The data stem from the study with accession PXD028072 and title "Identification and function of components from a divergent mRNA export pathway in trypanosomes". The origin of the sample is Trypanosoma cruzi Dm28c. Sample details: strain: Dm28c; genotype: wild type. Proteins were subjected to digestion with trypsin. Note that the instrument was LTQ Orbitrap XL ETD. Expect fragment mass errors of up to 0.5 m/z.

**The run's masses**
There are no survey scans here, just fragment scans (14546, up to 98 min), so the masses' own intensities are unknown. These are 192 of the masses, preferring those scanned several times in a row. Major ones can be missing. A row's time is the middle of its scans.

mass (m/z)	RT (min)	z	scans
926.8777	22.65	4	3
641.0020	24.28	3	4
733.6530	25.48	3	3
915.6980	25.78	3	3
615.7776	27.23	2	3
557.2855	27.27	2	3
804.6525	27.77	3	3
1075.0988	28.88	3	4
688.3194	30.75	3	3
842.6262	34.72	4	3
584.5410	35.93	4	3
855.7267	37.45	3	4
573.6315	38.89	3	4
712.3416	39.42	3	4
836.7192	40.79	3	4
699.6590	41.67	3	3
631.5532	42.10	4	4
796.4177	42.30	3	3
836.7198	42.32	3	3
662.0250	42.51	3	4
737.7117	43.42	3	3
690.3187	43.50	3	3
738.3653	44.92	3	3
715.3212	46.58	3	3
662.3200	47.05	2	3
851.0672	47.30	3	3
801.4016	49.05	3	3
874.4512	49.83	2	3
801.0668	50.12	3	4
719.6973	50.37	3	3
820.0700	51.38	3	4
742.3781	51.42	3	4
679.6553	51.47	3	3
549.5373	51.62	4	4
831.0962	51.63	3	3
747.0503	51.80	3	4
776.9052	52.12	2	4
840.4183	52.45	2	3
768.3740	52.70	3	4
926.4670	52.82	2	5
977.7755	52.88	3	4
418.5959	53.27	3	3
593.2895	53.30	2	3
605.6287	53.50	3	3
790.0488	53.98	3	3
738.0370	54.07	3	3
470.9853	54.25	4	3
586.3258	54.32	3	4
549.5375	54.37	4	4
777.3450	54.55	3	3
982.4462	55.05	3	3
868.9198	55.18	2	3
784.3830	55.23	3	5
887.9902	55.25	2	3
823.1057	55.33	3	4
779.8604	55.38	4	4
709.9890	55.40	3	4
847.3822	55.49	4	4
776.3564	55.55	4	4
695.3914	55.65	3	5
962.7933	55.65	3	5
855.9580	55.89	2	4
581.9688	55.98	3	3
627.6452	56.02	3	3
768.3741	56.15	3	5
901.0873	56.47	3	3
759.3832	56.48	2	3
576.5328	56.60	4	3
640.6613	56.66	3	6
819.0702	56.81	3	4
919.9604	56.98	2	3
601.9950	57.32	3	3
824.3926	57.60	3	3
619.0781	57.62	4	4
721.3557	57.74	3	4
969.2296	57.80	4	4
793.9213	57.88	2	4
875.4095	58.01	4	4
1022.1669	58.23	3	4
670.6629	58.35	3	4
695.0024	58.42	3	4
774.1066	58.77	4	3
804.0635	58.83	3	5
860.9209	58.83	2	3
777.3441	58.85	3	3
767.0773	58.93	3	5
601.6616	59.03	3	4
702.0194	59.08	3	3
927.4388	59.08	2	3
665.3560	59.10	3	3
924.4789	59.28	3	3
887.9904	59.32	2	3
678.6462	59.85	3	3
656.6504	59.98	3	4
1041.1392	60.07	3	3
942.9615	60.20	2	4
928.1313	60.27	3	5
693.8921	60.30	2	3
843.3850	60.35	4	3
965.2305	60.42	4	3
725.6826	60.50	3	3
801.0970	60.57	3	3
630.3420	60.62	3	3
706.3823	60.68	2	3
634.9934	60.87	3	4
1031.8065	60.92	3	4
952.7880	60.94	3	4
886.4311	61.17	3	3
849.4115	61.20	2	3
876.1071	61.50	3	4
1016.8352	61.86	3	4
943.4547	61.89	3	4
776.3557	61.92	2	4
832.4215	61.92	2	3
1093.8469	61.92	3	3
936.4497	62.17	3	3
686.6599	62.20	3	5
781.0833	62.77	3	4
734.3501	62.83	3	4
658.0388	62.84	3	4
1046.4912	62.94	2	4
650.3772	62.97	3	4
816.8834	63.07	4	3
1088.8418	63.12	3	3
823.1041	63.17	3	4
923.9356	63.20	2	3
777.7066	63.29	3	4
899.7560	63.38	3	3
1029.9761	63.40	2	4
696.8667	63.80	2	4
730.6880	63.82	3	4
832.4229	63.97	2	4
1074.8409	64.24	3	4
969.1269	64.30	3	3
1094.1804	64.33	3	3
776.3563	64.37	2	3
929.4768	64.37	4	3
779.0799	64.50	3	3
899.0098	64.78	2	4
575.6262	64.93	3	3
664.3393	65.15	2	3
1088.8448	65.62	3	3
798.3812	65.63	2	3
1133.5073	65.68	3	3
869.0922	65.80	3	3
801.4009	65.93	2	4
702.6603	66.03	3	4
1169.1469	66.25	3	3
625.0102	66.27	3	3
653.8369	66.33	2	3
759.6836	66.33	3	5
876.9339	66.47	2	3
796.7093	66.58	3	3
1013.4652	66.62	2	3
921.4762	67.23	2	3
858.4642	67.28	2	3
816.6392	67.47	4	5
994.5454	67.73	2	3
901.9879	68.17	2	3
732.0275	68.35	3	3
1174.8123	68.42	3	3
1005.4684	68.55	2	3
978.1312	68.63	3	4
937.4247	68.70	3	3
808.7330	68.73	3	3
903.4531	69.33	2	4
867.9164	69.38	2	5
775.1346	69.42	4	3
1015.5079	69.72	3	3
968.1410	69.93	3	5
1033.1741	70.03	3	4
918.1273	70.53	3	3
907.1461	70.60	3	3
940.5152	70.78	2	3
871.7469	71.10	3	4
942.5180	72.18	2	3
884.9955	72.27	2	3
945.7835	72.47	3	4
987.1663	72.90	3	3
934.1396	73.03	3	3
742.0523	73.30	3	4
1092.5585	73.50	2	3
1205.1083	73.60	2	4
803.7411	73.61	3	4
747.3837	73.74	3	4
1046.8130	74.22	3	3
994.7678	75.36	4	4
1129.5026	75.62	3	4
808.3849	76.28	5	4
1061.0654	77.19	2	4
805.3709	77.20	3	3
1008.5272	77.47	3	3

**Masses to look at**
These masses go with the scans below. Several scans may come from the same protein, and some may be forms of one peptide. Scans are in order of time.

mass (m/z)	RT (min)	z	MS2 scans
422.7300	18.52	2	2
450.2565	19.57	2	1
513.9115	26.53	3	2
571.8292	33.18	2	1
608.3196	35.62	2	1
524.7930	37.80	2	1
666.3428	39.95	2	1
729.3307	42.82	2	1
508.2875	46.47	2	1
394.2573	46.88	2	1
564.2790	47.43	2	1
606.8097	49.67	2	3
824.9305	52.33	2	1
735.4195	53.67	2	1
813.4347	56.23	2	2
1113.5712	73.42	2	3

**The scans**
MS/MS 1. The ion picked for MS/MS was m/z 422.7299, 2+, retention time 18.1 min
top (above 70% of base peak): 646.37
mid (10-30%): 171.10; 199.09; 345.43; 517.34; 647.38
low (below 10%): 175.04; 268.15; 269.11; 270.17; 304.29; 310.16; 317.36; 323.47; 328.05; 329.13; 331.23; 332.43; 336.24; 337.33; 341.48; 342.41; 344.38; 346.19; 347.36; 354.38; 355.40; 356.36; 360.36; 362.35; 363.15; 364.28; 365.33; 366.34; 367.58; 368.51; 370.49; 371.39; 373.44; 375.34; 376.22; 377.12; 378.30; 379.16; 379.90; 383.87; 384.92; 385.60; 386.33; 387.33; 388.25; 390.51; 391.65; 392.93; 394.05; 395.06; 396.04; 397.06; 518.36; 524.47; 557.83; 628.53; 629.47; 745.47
Peak annotations: 175.04 [y1] | 304.29 [y2] | 517.34 [y4] | 646.37 [y5] | 745.47 [y6] | 199.09 [b2] | 328.05 [b3] | 310.16 [b3-18] | 171.10 [a2] | 518.36 [y4 13C] | 647.38 [y5 13C]
Top hit: VVENVER
Certainty: fairly high
Could also be: none in contention
Source protein: Histidine ammonia-lyase (C4B63_63g35, A0A2V2UYJ3)

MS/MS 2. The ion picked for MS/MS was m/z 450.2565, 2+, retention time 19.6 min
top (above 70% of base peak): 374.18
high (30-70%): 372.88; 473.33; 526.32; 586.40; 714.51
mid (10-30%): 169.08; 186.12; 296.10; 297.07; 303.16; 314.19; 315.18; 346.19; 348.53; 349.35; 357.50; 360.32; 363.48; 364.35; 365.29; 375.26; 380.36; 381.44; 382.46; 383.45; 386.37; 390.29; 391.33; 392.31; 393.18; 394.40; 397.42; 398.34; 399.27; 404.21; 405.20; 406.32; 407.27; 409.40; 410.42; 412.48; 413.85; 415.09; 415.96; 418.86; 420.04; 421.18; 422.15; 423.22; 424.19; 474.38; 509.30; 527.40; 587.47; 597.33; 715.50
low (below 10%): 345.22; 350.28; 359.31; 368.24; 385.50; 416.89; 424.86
Peak annotations: 303.16 [y2] | 374.18 [y3] | 473.33 [y4] | 586.40 [y5] | 714.51 [y6] | 186.12 [b2] | 314.19 [b3] | 526.32 [b5] | 597.33 [b6] | 169.08 [b2-17] | 296.10 [b3-18] | 509.30 [b5-17] | 375.26 [y3 13C] | 474.38 [y4 13C] | 527.40 [b5 13C] | 587.47 [y5 13C] | 715.50 [y6 13C]
Top hit: GQQLVAQR
Certainty: high
Could also be: none in contention
Source protein: Histidine ammonia-lyase (C4B63_63g35, A0A2V2UYJ3)

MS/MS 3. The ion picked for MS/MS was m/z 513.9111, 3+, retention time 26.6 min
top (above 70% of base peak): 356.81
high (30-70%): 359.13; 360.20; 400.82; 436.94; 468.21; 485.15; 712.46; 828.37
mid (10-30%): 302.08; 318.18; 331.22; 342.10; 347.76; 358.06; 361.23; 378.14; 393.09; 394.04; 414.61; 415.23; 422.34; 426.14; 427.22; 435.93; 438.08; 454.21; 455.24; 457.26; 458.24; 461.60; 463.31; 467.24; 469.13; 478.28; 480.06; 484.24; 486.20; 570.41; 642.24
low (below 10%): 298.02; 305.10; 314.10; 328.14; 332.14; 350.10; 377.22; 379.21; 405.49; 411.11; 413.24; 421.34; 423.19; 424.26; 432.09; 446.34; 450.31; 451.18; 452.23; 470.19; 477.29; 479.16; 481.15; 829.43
Peak annotations: 712.46 [y6] | 356.81 [y6^2] | 421.34 [y7^2] | 485.15 [y13^3] | 642.24 [b6] | 828.37 [b8] | 463.31 [b9^2] | 570.41 [b11^2 or y10-18^2] | 829.43 [b8 13C]
Top hit: SHSAC(+57.02)VGEPLTPER
Certainty: fairly high
Could also be: none in contention
Source protein: Histidine ammonia-lyase (C4B63_63g35, A0A2V2UYJ3)

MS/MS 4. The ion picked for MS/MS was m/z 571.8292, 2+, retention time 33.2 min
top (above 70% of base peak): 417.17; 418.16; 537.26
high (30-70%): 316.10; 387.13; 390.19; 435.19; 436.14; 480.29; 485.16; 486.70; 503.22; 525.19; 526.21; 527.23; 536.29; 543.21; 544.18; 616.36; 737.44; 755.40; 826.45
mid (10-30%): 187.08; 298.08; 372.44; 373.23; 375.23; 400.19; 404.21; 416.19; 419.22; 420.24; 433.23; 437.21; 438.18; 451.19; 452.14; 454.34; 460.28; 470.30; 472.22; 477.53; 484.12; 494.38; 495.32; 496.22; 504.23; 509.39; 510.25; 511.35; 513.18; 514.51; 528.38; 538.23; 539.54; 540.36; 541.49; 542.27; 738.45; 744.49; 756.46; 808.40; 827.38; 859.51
Peak annotations: 404.21 [y3] | 503.22 [y4] | 616.36 [y5] | 744.49 [y6] | 859.51 [y7] | 486.70 [y8^2] | 536.29 [y9^2] | 504.23 [y4 13C]
Top hit: AVIDKIVNDR
Certainty: high
Could also be: none in contention
Source protein: Histidine ammonia-lyase (C4B63_63g35, A0A2V2UYJ3)

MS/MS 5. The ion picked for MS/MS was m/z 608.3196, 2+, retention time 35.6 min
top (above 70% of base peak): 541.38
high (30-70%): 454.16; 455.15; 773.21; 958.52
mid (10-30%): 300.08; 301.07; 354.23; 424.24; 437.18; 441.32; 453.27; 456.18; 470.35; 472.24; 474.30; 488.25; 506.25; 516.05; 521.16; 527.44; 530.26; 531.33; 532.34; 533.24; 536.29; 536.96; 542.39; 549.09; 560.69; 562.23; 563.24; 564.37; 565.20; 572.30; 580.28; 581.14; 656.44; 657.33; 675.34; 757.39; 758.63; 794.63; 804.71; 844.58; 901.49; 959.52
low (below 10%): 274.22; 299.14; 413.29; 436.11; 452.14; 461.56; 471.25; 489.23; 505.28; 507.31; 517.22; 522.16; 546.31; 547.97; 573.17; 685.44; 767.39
Peak annotations: 274.22 [y2] | 541.38 [y5] | 656.44 [y6] | 757.39 [y7] | 844.58 [y8] | 901.49 [y9] | 958.52 [y10] | 536.29 [y11^2] | 675.34 [b8] | 354.23 [b5-18] | 657.33 [b8-18] | 542.39 [y5 13C] | 959.52 [y10 13C]
Top hit: SGLGGSTDPGLVR
Certainty: high
Could also be: none in contention
Source protein: fumarate reductase (NADH) (C4B63_15g18, A0A2V2VT04)

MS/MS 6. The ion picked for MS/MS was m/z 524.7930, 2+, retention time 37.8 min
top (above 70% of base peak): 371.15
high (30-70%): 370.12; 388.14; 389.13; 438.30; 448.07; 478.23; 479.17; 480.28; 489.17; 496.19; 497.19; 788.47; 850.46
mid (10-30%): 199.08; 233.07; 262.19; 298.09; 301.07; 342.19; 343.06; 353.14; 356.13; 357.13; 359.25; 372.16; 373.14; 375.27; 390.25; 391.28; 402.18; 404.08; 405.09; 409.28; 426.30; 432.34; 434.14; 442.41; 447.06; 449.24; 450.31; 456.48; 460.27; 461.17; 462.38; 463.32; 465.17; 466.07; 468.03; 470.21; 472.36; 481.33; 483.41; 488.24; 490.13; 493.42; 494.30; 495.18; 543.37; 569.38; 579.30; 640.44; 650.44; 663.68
Peak annotations: 262.19 [y2] | 409.28 [y3] | 480.28 [y4] | 579.30 [y5] | 650.44 [y6] | 850.46 [y8] | 199.08 [b2] | 470.21 [b5] | 569.38 [b6] | 640.44 [b7] | 481.33 [y4 13C]
Top hit: VVAEAVAFSR
Certainty: fairly high
Could also be: none in contention
Source protein: fumarate reductase (NADH) (C4B63_15g18, A0A2V2VT04)

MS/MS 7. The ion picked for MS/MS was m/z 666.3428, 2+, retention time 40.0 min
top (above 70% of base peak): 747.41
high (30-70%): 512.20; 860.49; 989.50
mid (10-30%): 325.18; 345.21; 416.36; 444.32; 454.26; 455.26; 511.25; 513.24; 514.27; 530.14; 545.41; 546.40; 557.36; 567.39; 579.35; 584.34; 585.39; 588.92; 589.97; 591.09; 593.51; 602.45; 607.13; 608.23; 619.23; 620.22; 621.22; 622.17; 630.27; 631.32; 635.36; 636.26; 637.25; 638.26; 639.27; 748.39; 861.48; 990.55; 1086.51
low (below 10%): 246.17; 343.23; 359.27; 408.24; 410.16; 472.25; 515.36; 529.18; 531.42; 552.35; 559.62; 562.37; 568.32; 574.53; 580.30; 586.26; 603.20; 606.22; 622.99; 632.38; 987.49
Peak annotations: 246.17 [y2] | 345.21 [y3] | 416.36 [y4] | 545.41 [y5] | 747.41 [y7] | 860.49 [y8] | 989.50 [y9] | 602.45 [y11^2] | 343.23 [b4] | 472.25 [b5] | 585.39 [b6] | 987.49 [b10] | 1086.51 [b11] | 325.18 [b4-18] | 454.26 [b5-18] | 567.39 [b6-18] | 444.32 [a5] | 557.36 [a6] | 455.26 [b5-18 13C] | 568.32 [b6-18 13C] | 586.26 [b6 13C] | 748.39 [y7 13C] | 861.48 [y8 13C] | 990.55 [y9 13C]
Top hit: GATIEISDEAVAR
Certainty: high
Could also be: none in contention
Source protein: Histidine ammonia-lyase (C4B63_63g35, A0A2V2UYJ3)

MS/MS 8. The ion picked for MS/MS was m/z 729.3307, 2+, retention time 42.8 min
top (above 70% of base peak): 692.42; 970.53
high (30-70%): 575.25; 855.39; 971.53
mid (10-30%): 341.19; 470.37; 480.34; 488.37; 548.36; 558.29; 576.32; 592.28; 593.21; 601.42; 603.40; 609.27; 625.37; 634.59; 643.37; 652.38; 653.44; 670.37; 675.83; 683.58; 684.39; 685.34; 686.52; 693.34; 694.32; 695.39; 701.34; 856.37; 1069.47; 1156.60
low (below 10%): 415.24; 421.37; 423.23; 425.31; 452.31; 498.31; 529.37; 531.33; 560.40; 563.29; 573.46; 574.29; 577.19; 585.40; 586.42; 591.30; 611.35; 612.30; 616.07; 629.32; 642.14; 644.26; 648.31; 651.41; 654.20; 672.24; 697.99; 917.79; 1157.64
Peak annotations: 480.34 [y4] | 692.42 [y6] | 855.39 [y7] | 970.53 [y8] | 1069.47 [y9] | 1156.60 [y10] | 643.37 [y11^2] | 488.37 [b5] | 603.40 [b6] | 470.37 [b5-18] | 585.40 [b6-18] | 693.34 [y6 13C] | 856.37 [y7 13C] | 971.53 [y8 13C] | 1157.64 [y10 13C]
Top hit: TAESVDYPDFASR
Certainty: high
Could also be: none in contention
Source protein: Ribose 5-phosphate isomerase (TCDM_14453, V5DCW6)

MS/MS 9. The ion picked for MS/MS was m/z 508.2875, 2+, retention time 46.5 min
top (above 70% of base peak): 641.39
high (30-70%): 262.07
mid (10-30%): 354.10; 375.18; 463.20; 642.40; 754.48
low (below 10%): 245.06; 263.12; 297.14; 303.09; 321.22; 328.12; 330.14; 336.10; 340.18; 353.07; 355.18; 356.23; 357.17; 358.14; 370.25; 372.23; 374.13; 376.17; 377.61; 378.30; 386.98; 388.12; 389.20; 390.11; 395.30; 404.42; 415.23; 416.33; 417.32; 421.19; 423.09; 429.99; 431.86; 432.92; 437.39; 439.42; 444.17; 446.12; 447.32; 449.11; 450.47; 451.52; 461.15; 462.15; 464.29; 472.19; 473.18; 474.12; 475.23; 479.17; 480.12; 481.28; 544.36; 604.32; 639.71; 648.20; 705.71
Peak annotations: 416.33 [y3] | 544.36 [y5] | 641.39 [y6] | 754.48 [y7] | 377.61 [y7^2] | 262.07 [b2] | 375.18 [b3] | 472.19 [b4] | 245.06 [b2-17] | 376.17 [b3 13C] | 642.40 [y6 13C]
Top hit: FNLPGALQR
Certainty: fairly high
Could also be: none in contention
Source protein: fumarate reductase (NADH) (C4B63_15g18, A0A2V2VT04)

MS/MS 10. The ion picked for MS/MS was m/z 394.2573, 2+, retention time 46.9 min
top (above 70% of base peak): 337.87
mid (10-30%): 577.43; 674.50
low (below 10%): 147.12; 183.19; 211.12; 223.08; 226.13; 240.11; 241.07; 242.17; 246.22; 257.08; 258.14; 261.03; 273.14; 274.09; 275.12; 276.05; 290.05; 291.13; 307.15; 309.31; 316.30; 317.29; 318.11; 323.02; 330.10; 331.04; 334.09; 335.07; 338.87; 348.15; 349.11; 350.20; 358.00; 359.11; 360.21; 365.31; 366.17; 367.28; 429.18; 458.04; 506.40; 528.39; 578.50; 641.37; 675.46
Peak annotations: 359.11 [y3] | 506.40 [y4] | 577.43 [y5] | 674.50 [y6] | 337.87 [y6^2] | 211.12 [b2] | 183.19 [a2] | 578.50 [y5 13C] | 675.46 [y6 13C]
Top hit: LPAFLVK
Certainty: high
Could also be: none in contention
Source protein: Histidine ammonia-lyase (C4B63_63g35, A0A2V2UYJ3)

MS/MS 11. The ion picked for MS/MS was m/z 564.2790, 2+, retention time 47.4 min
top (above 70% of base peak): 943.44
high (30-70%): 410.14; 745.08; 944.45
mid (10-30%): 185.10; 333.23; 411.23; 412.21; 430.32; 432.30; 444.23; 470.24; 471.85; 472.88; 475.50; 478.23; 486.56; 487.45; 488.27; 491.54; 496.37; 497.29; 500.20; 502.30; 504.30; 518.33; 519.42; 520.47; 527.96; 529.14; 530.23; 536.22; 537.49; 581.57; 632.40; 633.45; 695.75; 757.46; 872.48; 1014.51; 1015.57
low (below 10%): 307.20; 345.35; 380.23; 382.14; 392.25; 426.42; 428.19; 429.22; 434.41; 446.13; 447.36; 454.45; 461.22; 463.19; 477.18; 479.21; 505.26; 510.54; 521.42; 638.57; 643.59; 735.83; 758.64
Peak annotations: 333.23 [y2] | 496.37 [y3] | 643.59 [y4] | 757.46 [y5] | 872.48 [y6] | 943.44 [y7] | 1014.51 [y8] | 185.10 [b2] | 632.40 [b6] | 758.64 [y5 13C] | 944.45 [y7 13C] | 1015.57 [y8 13C]
Top hit: IAADNFYWK
Certainty: high
Could also be: none in contention
Source protein: Acetyl-coenzyme A synthetase (TCDM_08350, V5ASG2)

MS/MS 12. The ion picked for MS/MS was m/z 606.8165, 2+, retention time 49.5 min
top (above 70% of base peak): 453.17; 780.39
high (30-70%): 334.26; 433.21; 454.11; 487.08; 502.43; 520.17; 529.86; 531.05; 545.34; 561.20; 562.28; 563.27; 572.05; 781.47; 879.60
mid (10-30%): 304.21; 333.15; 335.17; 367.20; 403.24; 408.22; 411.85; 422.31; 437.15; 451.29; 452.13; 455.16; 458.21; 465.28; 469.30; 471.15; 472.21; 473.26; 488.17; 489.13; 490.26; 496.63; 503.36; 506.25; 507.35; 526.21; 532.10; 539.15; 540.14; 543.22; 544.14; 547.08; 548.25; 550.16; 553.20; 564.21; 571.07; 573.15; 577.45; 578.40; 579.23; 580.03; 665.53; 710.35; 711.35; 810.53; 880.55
Peak annotations: 304.21 [y2] | 403.24 [y3] | 502.43 [y4] | 333.15 [y5^2] | 780.39 [y6] | 879.60 [y7] | 334.26 [b3] | 433.21 [b4] | 548.25 [b5] | 781.47 [y6 13C] | 880.55 [y7 13C]
Top hit: GYIVDYVVER
Certainty: high
Could also be: none in contention
Source protein: fumarate reductase (NADH) (C4B63_15g18, A0A2V2VT04)

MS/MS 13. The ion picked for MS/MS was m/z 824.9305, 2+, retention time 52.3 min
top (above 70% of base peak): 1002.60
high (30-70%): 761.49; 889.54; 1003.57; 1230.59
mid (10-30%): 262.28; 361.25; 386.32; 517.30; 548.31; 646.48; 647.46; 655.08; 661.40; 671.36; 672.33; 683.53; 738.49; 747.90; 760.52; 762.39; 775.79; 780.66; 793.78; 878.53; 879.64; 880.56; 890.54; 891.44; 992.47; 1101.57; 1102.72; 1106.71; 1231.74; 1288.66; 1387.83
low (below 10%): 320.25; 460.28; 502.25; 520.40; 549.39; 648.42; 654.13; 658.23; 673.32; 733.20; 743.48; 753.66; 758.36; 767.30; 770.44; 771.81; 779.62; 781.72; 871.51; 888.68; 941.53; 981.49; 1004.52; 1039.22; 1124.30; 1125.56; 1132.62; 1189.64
Peak annotations: 262.28 [y2] | 361.25 [y3] | 460.28 [y4] | 517.30 [y5] | 646.48 [y6] | 761.49 [y7] | 889.54 [y8] | 1002.60 [y9] | 1101.57 [y10] | 1230.59 [y11] | 320.25 [b3] | 548.31 [b5] | 647.46 [b6] | 760.52 [b7] | 888.68 [b8] | 1132.62 [b10] | 1189.64 [b11] | 1288.66 [b12] | 1387.83 [b13] | 520.40 [a5] | 871.51 [b8-17 or y8-18] | 549.39 [b5 13C] | 648.42 [b6 13C] | 762.39 [y7 13C] | 890.54 [y8 13C] | 1102.72 [y10 13C] | 1231.74 [y11 13C]
Top hit: VYGVEVLQDEGVVSR
Certainty: high
Could also be: none in contention
Source protein: fumarate reductase (NADH) (C4B63_15g18, A0A2V2VT04)

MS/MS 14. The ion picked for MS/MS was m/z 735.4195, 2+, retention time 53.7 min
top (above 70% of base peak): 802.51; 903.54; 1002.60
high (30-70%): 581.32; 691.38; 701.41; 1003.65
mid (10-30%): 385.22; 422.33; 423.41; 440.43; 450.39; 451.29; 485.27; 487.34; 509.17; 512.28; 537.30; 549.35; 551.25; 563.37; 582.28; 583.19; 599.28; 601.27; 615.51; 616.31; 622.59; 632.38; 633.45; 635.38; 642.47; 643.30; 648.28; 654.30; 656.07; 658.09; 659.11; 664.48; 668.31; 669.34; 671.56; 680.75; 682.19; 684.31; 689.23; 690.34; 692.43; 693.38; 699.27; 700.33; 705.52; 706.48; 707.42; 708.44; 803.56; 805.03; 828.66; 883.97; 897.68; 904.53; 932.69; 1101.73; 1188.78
Peak annotations: 632.38 [y5] | 802.51 [y7] | 903.54 [y8] | 1002.60 [y9] | 1101.73 [y10] | 1188.78 [y11] | 487.34 [y4-17] | 450.39 [b5-18] | 549.35 [b6-18] | 707.42 [b8-18] | 633.45 [y5 13C] | 803.56 [y7 13C] | 904.53 [y8 13C] | 1003.65 [y9 13C]
Top hit: APLSVVTGLQEVTR
Certainty: high
Could also be: none in contention
Source protein: 60S ribosomal protein L7a (TCDM_01690, V5DPU1)

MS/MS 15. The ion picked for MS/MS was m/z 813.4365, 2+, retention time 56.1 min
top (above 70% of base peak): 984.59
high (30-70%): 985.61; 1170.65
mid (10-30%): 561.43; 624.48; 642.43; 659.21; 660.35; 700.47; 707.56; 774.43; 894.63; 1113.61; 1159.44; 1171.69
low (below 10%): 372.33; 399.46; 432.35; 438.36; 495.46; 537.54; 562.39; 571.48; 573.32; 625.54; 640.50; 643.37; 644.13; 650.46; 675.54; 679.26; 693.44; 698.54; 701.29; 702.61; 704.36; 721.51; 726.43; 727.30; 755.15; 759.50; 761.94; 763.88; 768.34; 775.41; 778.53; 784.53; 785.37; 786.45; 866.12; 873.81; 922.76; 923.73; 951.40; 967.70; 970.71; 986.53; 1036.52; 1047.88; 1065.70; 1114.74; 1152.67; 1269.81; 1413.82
Peak annotations: 432.35 [y3] | 561.43 [y4] | 660.35 [y5] | 774.43 [y6] | 984.59 [y8] | 1113.61 [y9] | 1170.65 [y10] | 1269.81 [y11] | 1413.82 [y13] | 707.56 [y13^2] | 642.43 [b7] | 1065.70 [b11] | 1152.67 [y10-18] | 438.36 [b5-18] | 495.46 [b6-18] | 624.48 [b7-18] | 721.51 [b8-18] | 625.54 [b7-18 13C] | 775.41 [y6 13C] | 985.61 [y8 13C] | 1114.74 [y9 13C] | 1171.69 [y10 13C]
Top hit: VLGSVGEPINVEAWR
Certainty: high
Could also be: none in contention
Source protein: Acetyl-coenzyme A synthetase (TCDM_08350, V5ASG2)

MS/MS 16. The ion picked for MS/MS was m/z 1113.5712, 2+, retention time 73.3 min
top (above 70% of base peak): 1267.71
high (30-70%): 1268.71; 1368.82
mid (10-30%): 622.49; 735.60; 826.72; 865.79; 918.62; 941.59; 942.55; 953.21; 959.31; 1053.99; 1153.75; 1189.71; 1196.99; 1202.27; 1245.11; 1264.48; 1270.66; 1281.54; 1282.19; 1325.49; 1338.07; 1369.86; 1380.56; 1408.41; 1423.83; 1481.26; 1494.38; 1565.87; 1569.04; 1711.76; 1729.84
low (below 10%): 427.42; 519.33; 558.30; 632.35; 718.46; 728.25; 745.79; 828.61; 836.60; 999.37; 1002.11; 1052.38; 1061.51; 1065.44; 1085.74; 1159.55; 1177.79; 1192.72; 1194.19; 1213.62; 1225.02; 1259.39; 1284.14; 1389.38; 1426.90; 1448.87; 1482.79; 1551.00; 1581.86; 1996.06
Peak annotations: 1267.71 [y11] | 1368.82 [y12] | 1569.04 [y14] | 959.31 [b9] | 1270.66 [b12] | 1551.00 [y14-18] | 1996.06 [y18-18] | 941.59 [b9-18] | 1153.75 [b11-18 or y10-17] | 942.55 [b9-18 13C] | 1268.71 [y11 13C] | 1369.86 [y12 13C]
Top hit: VILDGC(+57.02)SLTPDVLYALGYEK
Certainty: fairly high
Could also be: none in contention
Source protein: Histidine ammonia-lyase (C4B63_63g35, A0A2V2UYJ3)

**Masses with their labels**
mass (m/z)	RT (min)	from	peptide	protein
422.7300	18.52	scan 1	VVENVER	Histidine ammonia-lyase (A0A2V2UYJ3)
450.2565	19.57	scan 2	GQQLVAQR	Histidine ammonia-lyase (A0A2V2UYJ3)
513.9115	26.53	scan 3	SHSAC(+57.02)VGEPLTPER	Histidine ammonia-lyase (A0A2V2UYJ3)
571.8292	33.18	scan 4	AVIDKIVNDR	Histidine ammonia-lyase (A0A2V2UYJ3)
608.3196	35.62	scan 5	SGLGGSTDPGLVR	fumarate reductase (NADH) (A0A2V2VT04)
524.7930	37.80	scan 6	VVAEAVAFSR	fumarate reductase (NADH) (A0A2V2VT04)
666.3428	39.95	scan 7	GATIEISDEAVAR	Histidine ammonia-lyase (A0A2V2UYJ3)
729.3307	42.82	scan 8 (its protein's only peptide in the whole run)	TAESVDYPDFASR	Ribose 5-phosphate isomerase (V5DCW6) (rests on one peptide)
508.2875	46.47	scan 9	FNLPGALQR	fumarate reductase (NADH) (A0A2V2VT04)
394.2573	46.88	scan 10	LPAFLVK	Histidine ammonia-lyase (A0A2V2UYJ3)
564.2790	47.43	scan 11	IAADNFYWK	Acetyl-coenzyme A synthetase (V5ASG2)
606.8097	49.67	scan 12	GYIVDYVVER	fumarate reductase (NADH) (A0A2V2VT04)
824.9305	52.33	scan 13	VYGVEVLQDEGVVSR	fumarate reductase (NADH) (A0A2V2VT04)
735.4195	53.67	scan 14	APLSVVTGLQEVTR	60S ribosomal protein L7a (V5DPU1)
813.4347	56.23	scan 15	VLGSVGEPINVEAWR	Acetyl-coenzyme A synthetase (V5ASG2)
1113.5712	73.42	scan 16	VILDGC(+57.02)SLTPDVLYALGYEK	Histidine ammonia-lyase (A0A2V2UYJ3)

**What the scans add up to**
- Scans 1, 2, 3, 4, 7, 10 and 16: 7 peptides of Histidine ammonia-lyase (C4B63_63g35, A0A2V2UYJ3). These scans cover residues 3-35, 41-50, 83-96, 251-258, 374-380 and 437-443 of its 534 residues.
- Scans 5, 6, 9, 12 and 13: 5 peptides of fumarate reductase (NADH) (C4B63_15g18, A0A2V2VT04). These scans cover residues 56-65, 195-204, 455-467, 562-576 and 907-915 of its 1142 residues.
- Scans 11 and 15: 2 peptides of Acetyl-coenzyme A synthetase (TCDM_08350, V5ASG2). These scans cover residues 55-63 and 408-422 of its 677 residues.